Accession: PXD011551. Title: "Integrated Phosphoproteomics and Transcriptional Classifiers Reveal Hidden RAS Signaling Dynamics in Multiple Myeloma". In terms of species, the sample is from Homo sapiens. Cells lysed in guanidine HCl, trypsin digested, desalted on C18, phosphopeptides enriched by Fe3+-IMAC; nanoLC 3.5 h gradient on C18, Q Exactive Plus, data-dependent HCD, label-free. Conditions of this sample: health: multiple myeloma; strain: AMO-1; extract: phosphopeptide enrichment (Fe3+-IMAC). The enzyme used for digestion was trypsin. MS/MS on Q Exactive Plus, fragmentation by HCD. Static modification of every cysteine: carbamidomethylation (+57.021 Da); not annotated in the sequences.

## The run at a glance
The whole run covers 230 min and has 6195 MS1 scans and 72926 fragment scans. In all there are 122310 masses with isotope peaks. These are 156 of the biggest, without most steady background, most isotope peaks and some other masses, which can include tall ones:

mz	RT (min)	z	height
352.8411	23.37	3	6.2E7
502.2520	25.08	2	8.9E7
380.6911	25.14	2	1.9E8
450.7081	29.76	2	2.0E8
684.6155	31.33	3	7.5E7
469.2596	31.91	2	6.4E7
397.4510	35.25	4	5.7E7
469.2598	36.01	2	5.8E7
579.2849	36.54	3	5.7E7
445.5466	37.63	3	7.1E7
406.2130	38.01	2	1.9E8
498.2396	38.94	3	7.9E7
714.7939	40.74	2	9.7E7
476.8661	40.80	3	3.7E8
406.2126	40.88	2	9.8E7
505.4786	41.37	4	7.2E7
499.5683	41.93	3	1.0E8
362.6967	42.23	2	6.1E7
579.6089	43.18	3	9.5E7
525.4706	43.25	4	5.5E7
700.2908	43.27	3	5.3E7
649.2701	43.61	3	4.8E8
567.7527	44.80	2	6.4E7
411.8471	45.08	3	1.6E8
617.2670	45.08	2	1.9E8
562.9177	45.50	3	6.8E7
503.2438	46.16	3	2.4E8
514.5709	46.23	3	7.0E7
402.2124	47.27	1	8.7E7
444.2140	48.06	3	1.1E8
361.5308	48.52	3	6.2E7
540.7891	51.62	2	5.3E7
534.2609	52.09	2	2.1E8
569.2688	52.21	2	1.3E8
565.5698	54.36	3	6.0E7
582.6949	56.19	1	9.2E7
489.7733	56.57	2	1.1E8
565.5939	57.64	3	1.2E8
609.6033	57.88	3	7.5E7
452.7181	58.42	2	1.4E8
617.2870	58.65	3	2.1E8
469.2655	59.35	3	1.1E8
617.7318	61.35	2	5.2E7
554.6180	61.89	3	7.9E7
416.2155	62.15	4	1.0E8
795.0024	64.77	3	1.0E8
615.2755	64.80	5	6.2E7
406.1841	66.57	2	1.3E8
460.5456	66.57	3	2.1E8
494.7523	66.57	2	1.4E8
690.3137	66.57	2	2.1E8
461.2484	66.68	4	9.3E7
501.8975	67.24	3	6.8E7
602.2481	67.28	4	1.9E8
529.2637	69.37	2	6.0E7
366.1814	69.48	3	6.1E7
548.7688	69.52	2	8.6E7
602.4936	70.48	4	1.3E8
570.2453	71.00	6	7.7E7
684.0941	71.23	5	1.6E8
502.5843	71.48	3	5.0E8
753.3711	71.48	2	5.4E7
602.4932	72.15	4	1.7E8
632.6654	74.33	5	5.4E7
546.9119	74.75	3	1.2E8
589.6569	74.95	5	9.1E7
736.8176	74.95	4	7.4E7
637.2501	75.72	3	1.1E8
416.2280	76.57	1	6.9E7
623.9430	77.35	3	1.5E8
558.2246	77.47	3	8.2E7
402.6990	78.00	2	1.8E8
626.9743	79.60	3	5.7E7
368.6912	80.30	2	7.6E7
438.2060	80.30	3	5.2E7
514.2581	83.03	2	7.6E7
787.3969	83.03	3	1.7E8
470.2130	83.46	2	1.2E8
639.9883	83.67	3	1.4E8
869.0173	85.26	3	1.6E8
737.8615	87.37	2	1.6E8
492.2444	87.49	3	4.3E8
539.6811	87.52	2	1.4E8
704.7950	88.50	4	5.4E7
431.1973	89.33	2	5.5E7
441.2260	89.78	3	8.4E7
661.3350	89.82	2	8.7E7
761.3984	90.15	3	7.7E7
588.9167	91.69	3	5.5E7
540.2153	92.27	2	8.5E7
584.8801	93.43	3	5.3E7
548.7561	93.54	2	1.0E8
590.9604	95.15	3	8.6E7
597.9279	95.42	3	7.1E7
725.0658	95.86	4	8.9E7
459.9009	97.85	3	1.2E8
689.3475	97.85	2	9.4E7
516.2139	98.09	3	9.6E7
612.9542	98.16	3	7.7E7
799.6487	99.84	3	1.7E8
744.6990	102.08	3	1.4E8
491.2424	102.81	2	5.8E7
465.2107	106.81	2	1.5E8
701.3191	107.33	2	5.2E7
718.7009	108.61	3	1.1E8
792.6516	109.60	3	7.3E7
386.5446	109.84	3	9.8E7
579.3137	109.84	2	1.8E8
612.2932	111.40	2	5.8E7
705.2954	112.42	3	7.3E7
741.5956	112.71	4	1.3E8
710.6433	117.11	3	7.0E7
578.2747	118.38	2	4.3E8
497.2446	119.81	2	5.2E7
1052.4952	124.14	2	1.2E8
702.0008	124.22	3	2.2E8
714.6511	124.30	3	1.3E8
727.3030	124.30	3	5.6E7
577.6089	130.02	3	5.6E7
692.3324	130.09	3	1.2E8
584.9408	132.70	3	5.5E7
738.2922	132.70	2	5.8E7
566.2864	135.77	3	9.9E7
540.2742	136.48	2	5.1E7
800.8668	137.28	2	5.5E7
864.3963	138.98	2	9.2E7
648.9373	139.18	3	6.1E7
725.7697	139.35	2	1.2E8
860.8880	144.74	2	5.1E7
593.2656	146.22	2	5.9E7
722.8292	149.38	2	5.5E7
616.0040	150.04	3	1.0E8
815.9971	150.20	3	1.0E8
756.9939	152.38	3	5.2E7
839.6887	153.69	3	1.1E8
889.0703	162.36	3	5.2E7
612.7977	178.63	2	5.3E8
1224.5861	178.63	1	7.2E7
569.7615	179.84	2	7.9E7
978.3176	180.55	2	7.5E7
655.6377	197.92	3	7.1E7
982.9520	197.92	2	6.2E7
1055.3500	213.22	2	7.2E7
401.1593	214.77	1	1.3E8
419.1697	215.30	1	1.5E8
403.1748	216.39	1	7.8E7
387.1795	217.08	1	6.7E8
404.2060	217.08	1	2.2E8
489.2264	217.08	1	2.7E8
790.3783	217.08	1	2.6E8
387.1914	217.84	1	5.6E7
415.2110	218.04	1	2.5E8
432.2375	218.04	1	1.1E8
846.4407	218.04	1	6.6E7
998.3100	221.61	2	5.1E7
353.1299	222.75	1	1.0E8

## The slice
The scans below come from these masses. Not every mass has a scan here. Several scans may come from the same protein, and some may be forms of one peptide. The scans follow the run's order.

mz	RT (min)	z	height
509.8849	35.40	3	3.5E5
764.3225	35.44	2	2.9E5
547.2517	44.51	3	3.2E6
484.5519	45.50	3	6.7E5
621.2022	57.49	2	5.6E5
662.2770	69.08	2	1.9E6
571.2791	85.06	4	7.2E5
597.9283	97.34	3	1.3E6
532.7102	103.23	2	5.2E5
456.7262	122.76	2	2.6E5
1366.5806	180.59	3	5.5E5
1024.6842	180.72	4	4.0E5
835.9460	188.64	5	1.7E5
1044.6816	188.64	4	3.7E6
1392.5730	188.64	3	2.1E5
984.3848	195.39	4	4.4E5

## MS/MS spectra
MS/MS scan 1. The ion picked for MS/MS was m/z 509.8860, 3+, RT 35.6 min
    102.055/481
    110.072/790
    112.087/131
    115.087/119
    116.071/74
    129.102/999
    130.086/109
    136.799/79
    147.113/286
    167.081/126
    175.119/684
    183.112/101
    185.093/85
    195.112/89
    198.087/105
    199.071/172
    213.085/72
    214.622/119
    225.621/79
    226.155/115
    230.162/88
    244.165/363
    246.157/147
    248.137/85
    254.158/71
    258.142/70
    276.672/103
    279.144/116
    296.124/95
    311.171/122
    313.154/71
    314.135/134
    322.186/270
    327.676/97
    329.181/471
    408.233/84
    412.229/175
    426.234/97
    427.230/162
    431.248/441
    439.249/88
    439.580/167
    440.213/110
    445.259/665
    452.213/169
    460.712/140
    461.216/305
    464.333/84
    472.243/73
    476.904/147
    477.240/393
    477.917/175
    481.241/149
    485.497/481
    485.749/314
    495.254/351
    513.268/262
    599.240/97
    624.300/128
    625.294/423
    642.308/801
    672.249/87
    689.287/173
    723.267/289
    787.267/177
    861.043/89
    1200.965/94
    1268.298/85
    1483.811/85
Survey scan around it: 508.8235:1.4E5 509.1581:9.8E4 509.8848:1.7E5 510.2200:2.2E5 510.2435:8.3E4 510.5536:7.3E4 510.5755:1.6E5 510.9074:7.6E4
Identified fragments: 147.113 y1 +K | 244.165 y2 +P | 787.267 y6 | 329.181 b3 +KAE | 426.234 b4 +P | 513.268 b5 +S | 642.308 b6 +E | 129.102 y1-H2O | 130.086 y1-NH3 | 226.155 y2-H2O | 427.230 y4-H3PO4 | 689.287 y6-H3PO4 | 723.267 y6-CH4SO | 183.112 b2-NH3 | 311.171 b3-H2O | 495.254 b5-H2O | 624.300 b6-H2O | 296.124 int EPS-H2O | 314.135 int EPS | 102.055 imm. E
Likeliest peptide: KAEPSEVDM(ox)NS(ph)PK
Confidence in the match: confident
Source protein: Nucleolar RNA helicase 2 (DDX21, Q9NR30)

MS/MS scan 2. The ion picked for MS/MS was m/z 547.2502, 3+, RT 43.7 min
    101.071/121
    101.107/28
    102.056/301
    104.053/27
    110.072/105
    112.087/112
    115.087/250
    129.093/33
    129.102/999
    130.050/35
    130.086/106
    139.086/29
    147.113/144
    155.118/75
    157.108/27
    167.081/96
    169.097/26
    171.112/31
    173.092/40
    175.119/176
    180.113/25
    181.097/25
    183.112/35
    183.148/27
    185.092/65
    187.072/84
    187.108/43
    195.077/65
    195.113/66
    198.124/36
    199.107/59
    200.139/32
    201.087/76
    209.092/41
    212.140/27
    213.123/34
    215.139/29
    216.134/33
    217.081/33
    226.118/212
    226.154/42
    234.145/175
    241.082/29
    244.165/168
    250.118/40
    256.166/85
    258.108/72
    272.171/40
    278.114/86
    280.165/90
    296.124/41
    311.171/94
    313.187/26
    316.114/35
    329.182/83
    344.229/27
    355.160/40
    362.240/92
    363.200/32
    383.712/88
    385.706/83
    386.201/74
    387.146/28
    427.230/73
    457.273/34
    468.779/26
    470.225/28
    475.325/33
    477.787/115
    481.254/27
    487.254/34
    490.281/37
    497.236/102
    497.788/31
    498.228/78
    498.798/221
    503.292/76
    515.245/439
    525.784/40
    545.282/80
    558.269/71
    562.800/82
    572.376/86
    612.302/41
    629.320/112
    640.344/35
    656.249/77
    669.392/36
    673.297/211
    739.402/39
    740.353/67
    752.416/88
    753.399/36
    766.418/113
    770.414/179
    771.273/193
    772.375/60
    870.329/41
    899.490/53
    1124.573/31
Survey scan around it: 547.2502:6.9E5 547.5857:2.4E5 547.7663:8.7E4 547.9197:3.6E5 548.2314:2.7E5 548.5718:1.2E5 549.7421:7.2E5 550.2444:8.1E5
Identified fragments: 147.113 y1 +K | 244.165 y2 +P | 656.249 y5 +MNS(ph) | 771.273 y6 +D | 870.329 y7 +V | 129.102 b2++ +KK | 457.273 b4 +AE | 770.414 b7 +PSE | 385.706 b7++ | 558.269 b10++ +VDM | 130.086 y1-NH3 | 226.154 y2-H2O | 313.187 y3-H3PO4 | 427.230 y4-H3PO4 | 673.297 y6-H3PO4 | 772.375 y7-H3PO4 | 101.107 a1 | 311.171 int KAE-H2O | 329.182 int KAE | 102.056 imm. E | 104.053 imm. M
Likeliest peptide: KKAEPSEVDMNS(ph)PK
Confidence in the match: confident
Source protein: Nucleolar RNA helicase 2 (DDX21, Q9NR30)

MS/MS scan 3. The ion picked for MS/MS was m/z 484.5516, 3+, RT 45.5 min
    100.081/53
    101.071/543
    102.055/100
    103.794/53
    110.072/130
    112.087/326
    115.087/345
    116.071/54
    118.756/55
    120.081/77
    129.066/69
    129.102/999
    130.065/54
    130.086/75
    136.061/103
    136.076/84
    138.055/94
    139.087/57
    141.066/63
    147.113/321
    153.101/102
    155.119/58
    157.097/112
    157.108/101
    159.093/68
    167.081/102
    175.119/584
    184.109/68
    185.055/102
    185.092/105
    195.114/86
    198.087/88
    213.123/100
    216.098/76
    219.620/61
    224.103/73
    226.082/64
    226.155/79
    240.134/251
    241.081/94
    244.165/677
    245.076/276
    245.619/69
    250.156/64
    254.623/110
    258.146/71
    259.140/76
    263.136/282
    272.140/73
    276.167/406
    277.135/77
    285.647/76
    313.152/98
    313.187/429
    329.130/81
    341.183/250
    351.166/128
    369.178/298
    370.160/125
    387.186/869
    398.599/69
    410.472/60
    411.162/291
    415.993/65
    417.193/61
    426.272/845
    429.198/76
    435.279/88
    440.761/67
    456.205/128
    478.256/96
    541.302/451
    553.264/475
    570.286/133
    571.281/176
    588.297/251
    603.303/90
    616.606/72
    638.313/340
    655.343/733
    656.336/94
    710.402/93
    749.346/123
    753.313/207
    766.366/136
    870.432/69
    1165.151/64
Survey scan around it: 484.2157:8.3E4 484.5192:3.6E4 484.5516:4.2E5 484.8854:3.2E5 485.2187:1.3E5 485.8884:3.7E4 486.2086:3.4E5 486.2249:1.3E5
Identified fragments: 147.113 y1 +K | 244.165 y2 +P | 411.162 y3 +S(ph) | 753.313 y6 +NDI | 258.146 b2 +KE | 387.186 b3 +E | 571.281 b5 +PS | 129.102 y1-H2O | 130.086 y1-NH3 | 226.155 y2-H2O | 313.187 y3-H3PO4 | 157.097 y3-H3PO4++ | 426.272 y4-H3PO4 | 541.302 y5-H3PO4 | 655.343 y6-H3PO4 | 870.432 y8-H3PO4 | 240.134 b2-H2O | 369.178 b3-H2O | 370.160 b3-NH3 | 185.092 b3-H2O++ | 553.264 b5-H2O | 277.135 b5-H2O++ | 198.087 int SQ-H2O | 216.098 int SQ | 313.152 int PSQ | 101.071 imm. Q | 102.055 imm. E
Likeliest peptide: KEEPSQNDIS(ph)PK
Confidence in the match: confident
Source protein: Nucleolar RNA helicase 2 (DDX21, Q9NR30)

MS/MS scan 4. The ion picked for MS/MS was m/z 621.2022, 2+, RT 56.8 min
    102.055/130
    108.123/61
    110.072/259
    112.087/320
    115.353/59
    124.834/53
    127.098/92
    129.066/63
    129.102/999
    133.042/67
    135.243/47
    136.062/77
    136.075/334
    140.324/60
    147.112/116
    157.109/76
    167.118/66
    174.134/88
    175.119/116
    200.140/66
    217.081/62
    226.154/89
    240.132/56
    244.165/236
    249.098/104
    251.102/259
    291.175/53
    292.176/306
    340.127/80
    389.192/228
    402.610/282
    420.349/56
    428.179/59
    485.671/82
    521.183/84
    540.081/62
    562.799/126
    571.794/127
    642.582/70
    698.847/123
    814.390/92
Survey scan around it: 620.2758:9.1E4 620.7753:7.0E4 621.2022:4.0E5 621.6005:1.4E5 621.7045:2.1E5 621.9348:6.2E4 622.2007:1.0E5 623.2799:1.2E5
Identified fragments: no assignments
Likeliest peptide: no confident match

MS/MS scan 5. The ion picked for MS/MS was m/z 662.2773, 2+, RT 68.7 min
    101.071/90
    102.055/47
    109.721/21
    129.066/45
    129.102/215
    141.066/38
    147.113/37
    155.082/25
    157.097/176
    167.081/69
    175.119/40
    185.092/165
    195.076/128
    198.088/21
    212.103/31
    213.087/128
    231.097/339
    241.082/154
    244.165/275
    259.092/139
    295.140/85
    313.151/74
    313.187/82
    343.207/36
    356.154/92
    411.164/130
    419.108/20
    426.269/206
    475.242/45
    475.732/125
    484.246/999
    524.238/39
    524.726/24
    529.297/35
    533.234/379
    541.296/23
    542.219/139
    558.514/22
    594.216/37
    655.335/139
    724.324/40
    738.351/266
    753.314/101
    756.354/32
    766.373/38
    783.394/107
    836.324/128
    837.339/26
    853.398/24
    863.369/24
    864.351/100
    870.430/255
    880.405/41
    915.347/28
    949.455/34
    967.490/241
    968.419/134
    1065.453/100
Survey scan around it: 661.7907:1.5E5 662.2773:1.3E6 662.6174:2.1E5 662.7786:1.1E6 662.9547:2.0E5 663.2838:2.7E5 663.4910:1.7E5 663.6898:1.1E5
Compared with scan 3, this peptide measures about 128.09 Da lighter. The peaks in common include that scan's y1, y2, y3 and y6. Shifted by that mass: that scan's b3 to 259.092 (b2 here).
Identified fragments: 147.113 y1 +K | 244.165 y2 +P | 411.164 y3 +S(ph) | 524.238 y4 +I | 753.314 y6 +ND | 968.419 y8 +SQ | 1065.453 y9 +P | 533.234 y9++ | 259.092 b2 +EE | 129.102 y1-H2O | 313.187 y3-H3PO4 | 426.269 y4-H3PO4 | 541.296 y5-H3PO4 | 655.335 y6-H3PO4 | 783.394 y7-H3PO4 | 863.369 y7-H2O | 864.351 y7-NH3 | 870.430 y8-H3PO4 | 967.490 y9-H3PO4 | 484.246 y9-H3PO4++ | 524.726 y9-NH3++ | 241.082 b2-H2O | 102.055 a1 | 231.097 a2 | 157.097 int PS-CO | 167.081 int PS-H2O | 185.092 int PS | 295.140 int PSQ-H2O | 313.151 int PSQ | 542.219 int PSQND | 101.071 imm. Q
Likeliest peptide: EEPSQNDIS(ph)PK
Confidence in the match: confident
Source protein: Nucleolar RNA helicase 2 (DDX21, Q9NR30)

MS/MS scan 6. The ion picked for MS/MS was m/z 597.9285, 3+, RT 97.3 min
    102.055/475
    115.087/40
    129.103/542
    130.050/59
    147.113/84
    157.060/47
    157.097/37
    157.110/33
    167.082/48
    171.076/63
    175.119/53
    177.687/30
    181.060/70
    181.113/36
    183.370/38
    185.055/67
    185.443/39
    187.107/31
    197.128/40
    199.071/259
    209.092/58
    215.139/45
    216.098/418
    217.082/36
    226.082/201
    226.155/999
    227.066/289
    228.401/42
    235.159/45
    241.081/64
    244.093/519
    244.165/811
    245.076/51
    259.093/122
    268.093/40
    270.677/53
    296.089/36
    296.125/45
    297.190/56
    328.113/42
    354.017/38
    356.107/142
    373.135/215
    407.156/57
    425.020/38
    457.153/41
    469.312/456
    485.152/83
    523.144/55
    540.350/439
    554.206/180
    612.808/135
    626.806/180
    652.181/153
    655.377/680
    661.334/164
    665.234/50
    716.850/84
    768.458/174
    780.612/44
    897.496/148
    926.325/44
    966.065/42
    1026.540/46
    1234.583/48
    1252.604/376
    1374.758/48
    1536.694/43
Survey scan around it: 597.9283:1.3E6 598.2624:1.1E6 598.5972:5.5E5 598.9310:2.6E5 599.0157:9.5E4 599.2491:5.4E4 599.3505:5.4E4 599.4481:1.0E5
Identified fragments: 147.113 y1 +K | 244.165 y2 +P | 469.312 y4 +PK | 235.159 y4++ | 540.350 y5 +A | 270.677 y5++ | 655.377 y6 +D | 768.458 y7 +I | 897.496 y8 +E | 1026.540 y9 +E | 244.093 b2 +NE | 373.135 b3 +E | 129.103 y1-H2O | 226.155 y2-H2O | 612.808 y11-H3PO4++ | 661.334 y12-H3PO4++ | 226.082 b2-H2O | 227.066 b2-NH3 | 356.107 b3-NH3 | 926.325 b8-H3PO4 | 216.098 a2 | 241.081 int EE-H2O | 259.093 int EE | 297.190 int APK | 523.144 int EEPS(ph) | 652.181 int PS(ph)EEE | 102.055 imm. E
Likeliest peptide: NEEPS(ph)EEEIDAPKPK
Confidence in the match: confident
Source protein: Nucleolar RNA helicase 2 (DDX21, Q9NR30)

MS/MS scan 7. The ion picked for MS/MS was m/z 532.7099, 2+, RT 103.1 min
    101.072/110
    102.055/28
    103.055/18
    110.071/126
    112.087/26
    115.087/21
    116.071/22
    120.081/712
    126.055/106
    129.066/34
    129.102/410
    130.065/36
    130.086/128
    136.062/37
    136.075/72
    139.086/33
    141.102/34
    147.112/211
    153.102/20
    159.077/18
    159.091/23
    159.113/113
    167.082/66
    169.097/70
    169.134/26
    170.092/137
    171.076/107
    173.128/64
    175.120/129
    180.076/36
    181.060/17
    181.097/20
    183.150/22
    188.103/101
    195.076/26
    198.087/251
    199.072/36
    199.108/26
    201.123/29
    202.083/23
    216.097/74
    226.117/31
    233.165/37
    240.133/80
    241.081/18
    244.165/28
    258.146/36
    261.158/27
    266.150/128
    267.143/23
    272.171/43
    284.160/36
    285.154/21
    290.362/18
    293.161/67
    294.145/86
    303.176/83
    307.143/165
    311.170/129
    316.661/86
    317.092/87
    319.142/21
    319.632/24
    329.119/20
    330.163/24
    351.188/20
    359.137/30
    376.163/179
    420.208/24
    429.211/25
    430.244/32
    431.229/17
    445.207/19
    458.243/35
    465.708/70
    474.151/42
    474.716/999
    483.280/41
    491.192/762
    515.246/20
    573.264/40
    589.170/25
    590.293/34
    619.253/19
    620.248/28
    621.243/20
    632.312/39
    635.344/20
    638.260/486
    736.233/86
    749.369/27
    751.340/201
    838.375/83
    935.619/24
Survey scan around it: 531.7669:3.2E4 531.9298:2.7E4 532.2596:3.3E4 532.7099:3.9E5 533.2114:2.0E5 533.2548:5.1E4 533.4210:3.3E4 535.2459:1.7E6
Identified fragments: 147.112 y1 +K | 307.143 y2 +C | 589.170 y4 +DS(ph) | 736.233 y5 +F | 216.097 b2 +QS | 129.102 y1-H2O | 130.086 y1-NH3 | 376.163 y3-H3PO4 | 491.192 y4-H3PO4 | 638.260 y5-H3PO4 | 319.632 y5-H3PO4++ | 751.340 y6-H3PO4 | 838.375 y7-H3PO4 | 198.087 b2-H2O | 199.072 b2-NH3 | 311.170 b3-H2O | 458.243 b4-H2O | 573.264 b5-H2O | 101.072 a1 | 188.103 a2 | 173.128 int SL-CO | 201.123 int SL | 233.165 int LF-CO | 261.158 int LF | 120.081 imm. F
Likeliest peptide: QSLFDS(ph)CK
Confidence in the match: confident
Source protein: Solute carrier family 15 member 4 (SLC15A4, Q8N697)

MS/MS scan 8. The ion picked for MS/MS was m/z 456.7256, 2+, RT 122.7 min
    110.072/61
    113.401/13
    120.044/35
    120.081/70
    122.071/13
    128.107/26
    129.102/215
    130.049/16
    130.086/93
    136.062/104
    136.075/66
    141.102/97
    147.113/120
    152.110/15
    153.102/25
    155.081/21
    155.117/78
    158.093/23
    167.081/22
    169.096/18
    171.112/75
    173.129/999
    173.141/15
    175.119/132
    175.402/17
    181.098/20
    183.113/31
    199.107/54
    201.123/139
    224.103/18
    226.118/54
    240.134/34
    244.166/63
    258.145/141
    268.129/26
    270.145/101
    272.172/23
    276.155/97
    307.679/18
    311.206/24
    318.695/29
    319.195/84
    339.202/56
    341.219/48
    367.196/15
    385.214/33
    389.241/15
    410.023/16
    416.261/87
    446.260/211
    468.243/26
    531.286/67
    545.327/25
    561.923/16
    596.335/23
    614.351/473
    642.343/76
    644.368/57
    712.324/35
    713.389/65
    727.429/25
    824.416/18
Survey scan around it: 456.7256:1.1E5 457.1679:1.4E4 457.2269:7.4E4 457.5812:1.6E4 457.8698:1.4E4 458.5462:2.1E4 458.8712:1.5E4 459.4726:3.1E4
Identified fragments: 147.113 y1 +K | 276.155 y2 +E | 389.241 y3 +L | 446.260 y4 +G | 545.327 y5 +V | 712.324 y6 +S(ph) | 201.123 b2 +SL | 129.102 y1-H2O | 130.086 y1-NH3 | 258.145 y2-H2O | 614.351 y6-H3PO4 | 307.679 y6-H3PO4++ | 727.429 y7-H3PO4 | 183.113 b2-H2O | 270.145 b3-H3PO4 | 173.129 a2 | 171.112 int GL
Likeliest peptide: SLS(ph)VGLEK
Confidence in the match: confident
Source protein: Centrobin (CNTROB, Q8N137)

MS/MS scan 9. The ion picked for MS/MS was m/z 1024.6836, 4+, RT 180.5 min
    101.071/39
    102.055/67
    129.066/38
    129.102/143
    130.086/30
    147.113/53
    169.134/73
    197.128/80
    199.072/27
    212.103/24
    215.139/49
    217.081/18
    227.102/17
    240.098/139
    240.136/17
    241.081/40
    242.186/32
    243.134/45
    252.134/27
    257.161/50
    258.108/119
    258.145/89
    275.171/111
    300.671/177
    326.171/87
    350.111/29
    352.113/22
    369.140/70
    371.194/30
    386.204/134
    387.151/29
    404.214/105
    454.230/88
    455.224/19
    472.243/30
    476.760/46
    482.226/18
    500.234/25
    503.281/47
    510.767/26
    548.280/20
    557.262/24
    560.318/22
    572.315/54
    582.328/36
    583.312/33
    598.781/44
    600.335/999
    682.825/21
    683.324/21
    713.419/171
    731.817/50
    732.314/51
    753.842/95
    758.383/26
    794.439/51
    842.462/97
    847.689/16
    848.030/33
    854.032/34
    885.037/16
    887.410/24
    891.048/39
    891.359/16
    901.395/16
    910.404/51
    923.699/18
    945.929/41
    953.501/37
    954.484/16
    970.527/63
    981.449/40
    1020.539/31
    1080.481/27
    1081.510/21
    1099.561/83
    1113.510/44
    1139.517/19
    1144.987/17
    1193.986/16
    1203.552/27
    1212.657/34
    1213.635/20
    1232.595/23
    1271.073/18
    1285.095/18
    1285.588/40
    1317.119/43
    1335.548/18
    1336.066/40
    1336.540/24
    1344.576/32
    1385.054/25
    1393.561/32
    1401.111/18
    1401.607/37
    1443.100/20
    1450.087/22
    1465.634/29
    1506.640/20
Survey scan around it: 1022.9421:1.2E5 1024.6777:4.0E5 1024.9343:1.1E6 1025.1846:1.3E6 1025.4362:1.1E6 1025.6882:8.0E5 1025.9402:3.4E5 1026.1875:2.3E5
Identified fragments: 147.113 y1 +K | 275.171 y2 +Q | 404.214 y3 +E | 503.281 y4 +V | 600.335 y5 +P | 300.671 y5++ | 713.419 y6 +I | 842.462 y7 +E | 970.527 y8 +Q | 1099.561 y9 +E | 1212.657 y10 +I | 242.186 b2 +LK | 560.318 b5 +NGF | 794.439 b7 +PH | 510.767 b9++ +PE | 1232.595 b11 +PD | 753.842 b13++ +CN | 910.404 b16++ +PSE | 945.929 b17++ +A | 981.449 b18++ +A | 1193.986 b21++ +S(ph)EE | 129.102 y1-H2O | 130.086 y1-NH3 | 257.161 y2-H2O | 258.145 y2-NH3 | 386.204 y3-H2O | 582.328 y5-H2O | 583.312 y5-NH3 | 953.501 y8-NH3 | 476.760 y8-H2O++ | 901.395 b16-H2O++ | 1080.481 b20-H3PO4++ | 1144.987 b21-H3PO4++ | 1393.561 b25-H3PO4++ | 1450.087 b26-H3PO4++ | 169.134 int PV-CO | 197.128 int PV | 199.072 int SE-H2O | 212.103 int NP | 215.139 int EI-CO | 217.081 int SE | 227.102 int PE | 240.098 int EQ-H2O | 243.134 int EI | 258.108 int EQ | 326.171 int PVE | 369.140 int EQE-H2O | 371.194 int IEQ | 387.151 int EQE | 454.230 int PVEQ | 500.234 int EIEQ | 101.071 imm. Q | 102.055 imm. E
Likeliest peptide: LKNGFPHPEPDCNPSEAAS(ph)EESNS(ph)EIEQEIPVEQK
Confidence in the match: possible
Alternative assignments: LKNGFPHPEPDCNPSEAAS(ph)EES(ph)NSEIEQEIPVEQK, possible; LKNGFPHPEPDCNPSEAASEES(ph)NS(ph)EIEQEIPVEQK, unlikely
Source protein: Nucleolar RNA helicase 2 (DDX21, Q9NR30)

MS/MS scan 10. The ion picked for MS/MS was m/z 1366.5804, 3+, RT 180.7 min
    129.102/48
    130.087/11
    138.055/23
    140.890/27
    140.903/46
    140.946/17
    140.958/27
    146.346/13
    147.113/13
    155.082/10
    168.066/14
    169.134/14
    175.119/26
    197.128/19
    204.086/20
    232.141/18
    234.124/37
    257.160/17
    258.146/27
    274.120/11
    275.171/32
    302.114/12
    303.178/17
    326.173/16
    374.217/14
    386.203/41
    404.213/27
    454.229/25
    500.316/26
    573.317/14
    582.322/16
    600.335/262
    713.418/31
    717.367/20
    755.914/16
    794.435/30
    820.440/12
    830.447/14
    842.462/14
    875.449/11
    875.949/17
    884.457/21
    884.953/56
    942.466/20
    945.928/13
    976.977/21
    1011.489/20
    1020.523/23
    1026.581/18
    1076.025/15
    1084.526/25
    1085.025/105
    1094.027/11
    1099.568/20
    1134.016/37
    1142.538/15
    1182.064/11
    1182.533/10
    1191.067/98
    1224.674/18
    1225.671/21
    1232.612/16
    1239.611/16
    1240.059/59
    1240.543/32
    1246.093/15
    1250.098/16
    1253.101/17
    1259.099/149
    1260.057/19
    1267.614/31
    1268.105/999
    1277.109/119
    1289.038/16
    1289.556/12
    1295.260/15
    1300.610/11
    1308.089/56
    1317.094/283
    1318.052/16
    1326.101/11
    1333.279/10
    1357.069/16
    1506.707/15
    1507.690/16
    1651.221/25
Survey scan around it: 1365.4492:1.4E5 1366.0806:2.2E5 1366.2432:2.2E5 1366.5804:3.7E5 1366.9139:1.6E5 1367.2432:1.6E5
Identified fragments: 147.113 y1 +K | 275.171 y2 +Q | 404.213 y3 +E | 600.335 y5 +PV | 713.418 y6 +I | 842.462 y7 +E | 1099.568 y9 +EQ | 794.435 b7 | 1020.523 b9 +PE | 1232.612 b11 +PD | 1506.707 b13 +CN | 945.928 b17++ | 129.102 y1-H2O | 130.087 y1-NH3 | 257.160 y2-H2O | 258.146 y2-NH3 | 386.203 y3-H2O | 582.322 y5-H2O
Likeliest peptide: LKNGFPHPEPDCNPSEAASEES(ph)NS(ph)EIEQEIPVEQK picked at isotope +2
Confidence in the match: unlikely
Alternative assignments: LKNGFPHPEPDCNPSEAAS(ph)EESNS(ph)EIEQEIPVEQK picked at isotope +2, unlikely; LKNGFPHPEPDCNPSEAAS(ph)EES(ph)NSEIEQEIPVEQK picked at isotope +2, unlikely
Source protein: Nucleolar RNA helicase 2 (DDX21, Q9NR30), if the peptide is right

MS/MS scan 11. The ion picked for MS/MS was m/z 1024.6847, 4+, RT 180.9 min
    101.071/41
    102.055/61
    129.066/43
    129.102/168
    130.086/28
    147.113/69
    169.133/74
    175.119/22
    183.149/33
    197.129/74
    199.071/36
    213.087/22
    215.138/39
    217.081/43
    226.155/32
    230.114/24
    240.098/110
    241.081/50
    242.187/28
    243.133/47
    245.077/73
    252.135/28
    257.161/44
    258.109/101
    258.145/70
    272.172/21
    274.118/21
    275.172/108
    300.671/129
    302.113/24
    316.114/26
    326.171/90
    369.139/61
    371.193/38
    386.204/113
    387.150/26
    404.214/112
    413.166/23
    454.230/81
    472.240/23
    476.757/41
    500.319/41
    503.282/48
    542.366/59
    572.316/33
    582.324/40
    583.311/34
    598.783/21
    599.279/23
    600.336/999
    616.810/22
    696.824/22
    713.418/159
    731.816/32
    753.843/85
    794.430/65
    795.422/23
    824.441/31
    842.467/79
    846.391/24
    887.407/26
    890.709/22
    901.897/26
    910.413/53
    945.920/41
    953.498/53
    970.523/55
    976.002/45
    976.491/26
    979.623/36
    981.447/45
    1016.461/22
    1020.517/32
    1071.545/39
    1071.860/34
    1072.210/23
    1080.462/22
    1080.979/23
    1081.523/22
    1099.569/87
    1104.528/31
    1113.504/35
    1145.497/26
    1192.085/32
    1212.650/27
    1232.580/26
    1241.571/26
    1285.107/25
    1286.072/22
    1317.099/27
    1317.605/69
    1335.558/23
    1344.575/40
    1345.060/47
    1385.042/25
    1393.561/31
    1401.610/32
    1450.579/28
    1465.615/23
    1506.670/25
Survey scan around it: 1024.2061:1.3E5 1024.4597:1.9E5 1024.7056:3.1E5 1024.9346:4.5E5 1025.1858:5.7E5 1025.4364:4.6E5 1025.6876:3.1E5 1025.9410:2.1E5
Identified fragments: 147.113 y1 +K | 275.172 y2 +Q | 404.214 y3 +E | 503.282 y4 +V | 600.336 y5 +P | 300.671 y5++ | 713.418 y6 +I | 842.467 y7 +E | 970.523 y8 +Q | 1099.569 y9 +E | 1212.650 y10 +I | 242.187 b2 +LK | 794.430 b7 | 1020.517 b9 +PE | 616.810 b11++ +PD | 696.824 b12++ +C | 1506.670 b13 +N | 753.843 b13++ | 910.413 b16++ +PSE | 945.920 b17++ +A | 981.447 b18++ +A | 129.102 y1-H2O | 130.086 y1-NH3 | 257.161 y2-H2O | 258.145 y2-NH3 | 386.204 y3-H2O | 582.324 y5-H2O | 583.311 y5-NH3 | 824.441 y7-H2O | 953.498 y8-NH3 | 476.757 y8-H2O++ | 846.391 y14-H3PO4++ | 901.897 b16-NH3++ | 1080.979 b20-NH3++ | 1145.497 b21-NH3++ | 1393.561 b25-H3PO4++ | 169.133 int PV-CO | 197.129 int PV | 199.071 int SE-H2O | 213.087 int PD | 215.138 int EI-CO | 217.081 int SE | 230.114 int AAS | 240.098 int EQ-H2O | 243.133 int EI | 258.109 int EQ | 326.171 int PVE | 369.139 int EQE-H2O | 371.193 int IEQ | 387.150 int EQE | 454.230 int PVEQ | 101.071 imm. Q | 102.055 imm. E
Likeliest peptide: LKNGFPHPEPDCNPSEAASEES(ph)NS(ph)EIEQEIPVEQK
Confidence in the match: unlikely
Alternative assignments: LKNGFPHPEPDCNPSEAAS(ph)EES(ph)NSEIEQEIPVEQK, unlikely; LKNGFPHPEPDCNPSEAAS(ph)EESNS(ph)EIEQEIPVEQK, unlikely
Source protein: Nucleolar RNA helicase 2 (DDX21, Q9NR30)

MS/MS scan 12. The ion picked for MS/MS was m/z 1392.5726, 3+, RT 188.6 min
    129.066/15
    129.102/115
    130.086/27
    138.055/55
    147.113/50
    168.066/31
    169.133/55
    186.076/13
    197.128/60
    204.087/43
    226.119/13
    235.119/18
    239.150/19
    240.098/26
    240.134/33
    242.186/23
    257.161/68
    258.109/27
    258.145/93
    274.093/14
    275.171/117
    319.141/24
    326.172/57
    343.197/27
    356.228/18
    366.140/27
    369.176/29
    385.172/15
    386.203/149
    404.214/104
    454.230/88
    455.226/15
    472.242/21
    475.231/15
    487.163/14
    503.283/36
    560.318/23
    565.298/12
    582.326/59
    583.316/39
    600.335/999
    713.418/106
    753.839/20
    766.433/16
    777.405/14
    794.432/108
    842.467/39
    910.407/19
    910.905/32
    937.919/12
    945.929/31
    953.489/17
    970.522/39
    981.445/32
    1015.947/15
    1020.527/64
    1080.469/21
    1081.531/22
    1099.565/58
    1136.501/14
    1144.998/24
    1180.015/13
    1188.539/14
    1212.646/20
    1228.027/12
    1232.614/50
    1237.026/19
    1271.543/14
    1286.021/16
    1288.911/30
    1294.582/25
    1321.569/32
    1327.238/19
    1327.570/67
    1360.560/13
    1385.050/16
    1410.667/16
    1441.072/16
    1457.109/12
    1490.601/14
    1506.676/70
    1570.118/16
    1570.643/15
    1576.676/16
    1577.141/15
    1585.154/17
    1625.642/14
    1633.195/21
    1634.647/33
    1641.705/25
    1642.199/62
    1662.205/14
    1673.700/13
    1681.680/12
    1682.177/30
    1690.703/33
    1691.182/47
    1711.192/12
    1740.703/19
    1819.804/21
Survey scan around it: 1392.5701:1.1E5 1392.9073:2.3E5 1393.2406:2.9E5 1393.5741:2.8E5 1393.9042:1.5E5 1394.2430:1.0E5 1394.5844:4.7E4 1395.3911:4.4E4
Identified fragments: 147.113 y1 +K | 275.171 y2 +Q | 404.214 y3 +E | 503.283 y4 +V | 600.335 y5 +P | 713.418 y6 +I | 842.467 y7 +E | 970.522 y8 +Q | 1099.565 y9 +E | 1212.646 y10 +I | 242.186 b2 +LK | 356.228 b3 +N | 560.318 b5 +GF | 794.432 b7 +PH | 1020.527 b9 +PE | 1232.614 b11 +PD | 1506.676 b13 +CN | 753.839 b13++ | 1819.804 b16 +PSE | 910.407 b16++ | 945.929 b17++ +A | 981.445 b18++ +A | 129.102 y1-H2O | 130.086 y1-NH3 | 257.161 y2-H2O | 258.145 y2-NH3 | 386.203 y3-H2O | 582.326 y5-H2O | 953.489 y8-NH3 | 910.905 y15-H3PO4++ | 1711.192 y29-H3PO4++ | 777.405 b7-NH3 | 1015.947 b19-H3PO4++ | 1080.469 b20-H3PO4++ | 1144.998 b21-H3PO4++ | 766.433 a7 | 169.133 int PV-CO | 197.128 int PV | 235.119 int PH | 240.098 int EQ-H2O | 258.109 int EQ | 319.141 int NGF | 326.172 int PVE | 385.172 int PSEA | 454.230 int PVEQ | 487.163 int PDCN
Likeliest peptide: LKNGFPHPEPDCNPSEAAS(ph)EES(ph)NS(ph)EIEQEIPVEQK
Confidence in the match: probable
Source protein: Nucleolar RNA helicase 2 (DDX21, Q9NR30)

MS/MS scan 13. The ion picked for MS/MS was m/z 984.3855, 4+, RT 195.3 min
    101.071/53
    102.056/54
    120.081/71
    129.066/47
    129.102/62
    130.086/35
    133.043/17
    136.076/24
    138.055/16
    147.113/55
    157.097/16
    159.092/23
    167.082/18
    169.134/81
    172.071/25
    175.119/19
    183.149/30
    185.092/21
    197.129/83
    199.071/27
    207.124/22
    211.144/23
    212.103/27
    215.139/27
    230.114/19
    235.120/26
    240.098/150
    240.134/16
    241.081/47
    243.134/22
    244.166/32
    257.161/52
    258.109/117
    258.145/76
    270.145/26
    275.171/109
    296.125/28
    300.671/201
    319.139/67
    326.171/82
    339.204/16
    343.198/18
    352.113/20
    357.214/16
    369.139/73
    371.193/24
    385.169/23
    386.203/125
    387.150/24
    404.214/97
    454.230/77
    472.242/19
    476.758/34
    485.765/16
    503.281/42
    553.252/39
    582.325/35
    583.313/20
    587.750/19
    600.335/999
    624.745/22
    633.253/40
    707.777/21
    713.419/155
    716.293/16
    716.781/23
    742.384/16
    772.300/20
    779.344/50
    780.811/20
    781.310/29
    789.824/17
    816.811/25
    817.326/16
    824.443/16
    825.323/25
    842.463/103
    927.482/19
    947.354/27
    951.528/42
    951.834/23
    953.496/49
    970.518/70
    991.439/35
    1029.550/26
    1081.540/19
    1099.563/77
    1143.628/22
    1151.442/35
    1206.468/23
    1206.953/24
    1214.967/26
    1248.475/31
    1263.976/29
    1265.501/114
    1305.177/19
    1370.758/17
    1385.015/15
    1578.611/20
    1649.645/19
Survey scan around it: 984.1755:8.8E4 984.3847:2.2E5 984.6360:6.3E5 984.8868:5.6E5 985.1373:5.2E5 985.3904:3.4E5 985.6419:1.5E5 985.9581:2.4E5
Identified fragments: 147.113 y1 +K | 275.171 y2 +Q | 404.214 y3 +E | 503.281 y4 +V | 600.335 y5 +P | 300.671 y5++ | 713.419 y6 +I | 357.214 y6++ | 842.463 y7 +E | 970.518 y8 +Q | 485.765 y8++ | 1099.563 y9 +E | 172.071 b2 +NG | 319.139 b3 +F | 553.252 b5 +PH | 779.344 b7 +PE | 1265.501 b11 | 633.253 b11++ | 1578.611 b14 +PSE | 789.824 b14++ | 129.102 y1-H2O | 130.086 y1-NH3 | 257.161 y2-H2O | 258.145 y2-NH3 | 386.203 y3-H2O | 582.325 y5-H2O | 583.313 y5-NH3 | 824.443 y7-H2O | 953.496 y8-NH3 | 476.758 y8-H2O++ | 1081.540 y9-H2O | 1248.475 b11-NH3 | 624.745 b11-NH3++ | 716.293 b13-H2O++ | 716.781 b13-NH3++ | 780.811 b14-H2O++ | 781.310 b14-NH3++ | 157.097 int PS-CO | 167.082 int PS-H2O | 169.134 int PV-CO | 183.149 int IP-CO | 185.092 int PS | 197.129 int PV | 207.124 int PH-CO | 211.144 int IP | 212.103 int NP | 215.139 int EI-CO | 230.114 int EQ-CO | 235.120 int PH | 240.098 int EQ-H2O | 243.134 int EI | 258.109 int EQ | 326.171 int PVE | 369.139 int EQE-H2O | 371.193 int IEQ | 385.169 int PSEA | 387.150 int EQE | 454.230 int PVEQ | 101.071 imm. Q | 102.056 imm. E | 120.081 imm. F | 133.043 imm. C(cam)
Likeliest peptide: NGFPHPEPDCNPSEAAS(ph)EES(ph)NS(ph)EIEQEIPVEQK
Confidence in the match: possible
Alternative assignments: NGFPHPEPDCNPS(ph)EAAS(ph)EESNS(ph)EIEQEIPVEQK, unlikely; NGFPHPEPDCNPS(ph)EAASEES(ph)NS(ph)EIEQEIPVEQK, unlikely; NGFPHPEPDCNPS(ph)EAAS(ph)EES(ph)NSEIEQEIPVEQK, unlikely
Source protein: Nucleolar RNA helicase 2 (DDX21, Q9NR30)

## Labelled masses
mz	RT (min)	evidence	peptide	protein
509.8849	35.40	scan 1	KAEPSEVDM(ox)NS(ph)PK	DDX21
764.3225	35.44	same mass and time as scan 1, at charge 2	KAEPSEVDM(ox)NS(ph)PK	DDX21
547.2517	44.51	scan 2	KKAEPSEVDMNS(ph)PK	DDX21
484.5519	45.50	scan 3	KEEPSQNDIS(ph)PK	DDX21
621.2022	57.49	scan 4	unknown	-
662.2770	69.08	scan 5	EEPSQNDIS(ph)PK	DDX21
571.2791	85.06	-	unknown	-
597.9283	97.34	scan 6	NEEPS(ph)EEEIDAPKPK	DDX21
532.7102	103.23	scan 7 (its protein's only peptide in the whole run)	QSLFDS(ph)CK	SLC15A4 (rests on one peptide)
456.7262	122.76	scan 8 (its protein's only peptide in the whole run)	SLS(ph)VGLEK	CNTROB (rests on one peptide)
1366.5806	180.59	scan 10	LKNGFPHPEPDCNPSEAASEES(ph)NS(ph)EIEQEIPVEQK picked at isotope +2 (only a guess)	DDX21, if the peptide is right
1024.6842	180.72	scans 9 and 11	LKNGFPHPEPDCNPSEAAS(ph)EESNS(ph)EIEQEIPVEQK (site uncertain)	DDX21
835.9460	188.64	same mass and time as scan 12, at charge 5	LKNGFPHPEPDCNPSEAAS(ph)EES(ph)NS(ph)EIEQEIPVEQK	DDX21
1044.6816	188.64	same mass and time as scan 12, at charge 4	LKNGFPHPEPDCNPSEAAS(ph)EES(ph)NS(ph)EIEQEIPVEQK	DDX21
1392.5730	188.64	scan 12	LKNGFPHPEPDCNPSEAAS(ph)EES(ph)NS(ph)EIEQEIPVEQK	DDX21
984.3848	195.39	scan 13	NGFPHPEPDCNPSEAAS(ph)EES(ph)NS(ph)EIEQEIPVEQK (site uncertain)	DDX21

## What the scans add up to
- Scans 1, 2, 3, 5, 6, 9, 11, 12 and 13: 7 peptides of Nucleolar RNA helicase 2 (DDX21, Q9NR30). These scans cover residues 60-73, 80-91, 117-131 and 150-184 of its 783 residues. Scan 10 may belong here too.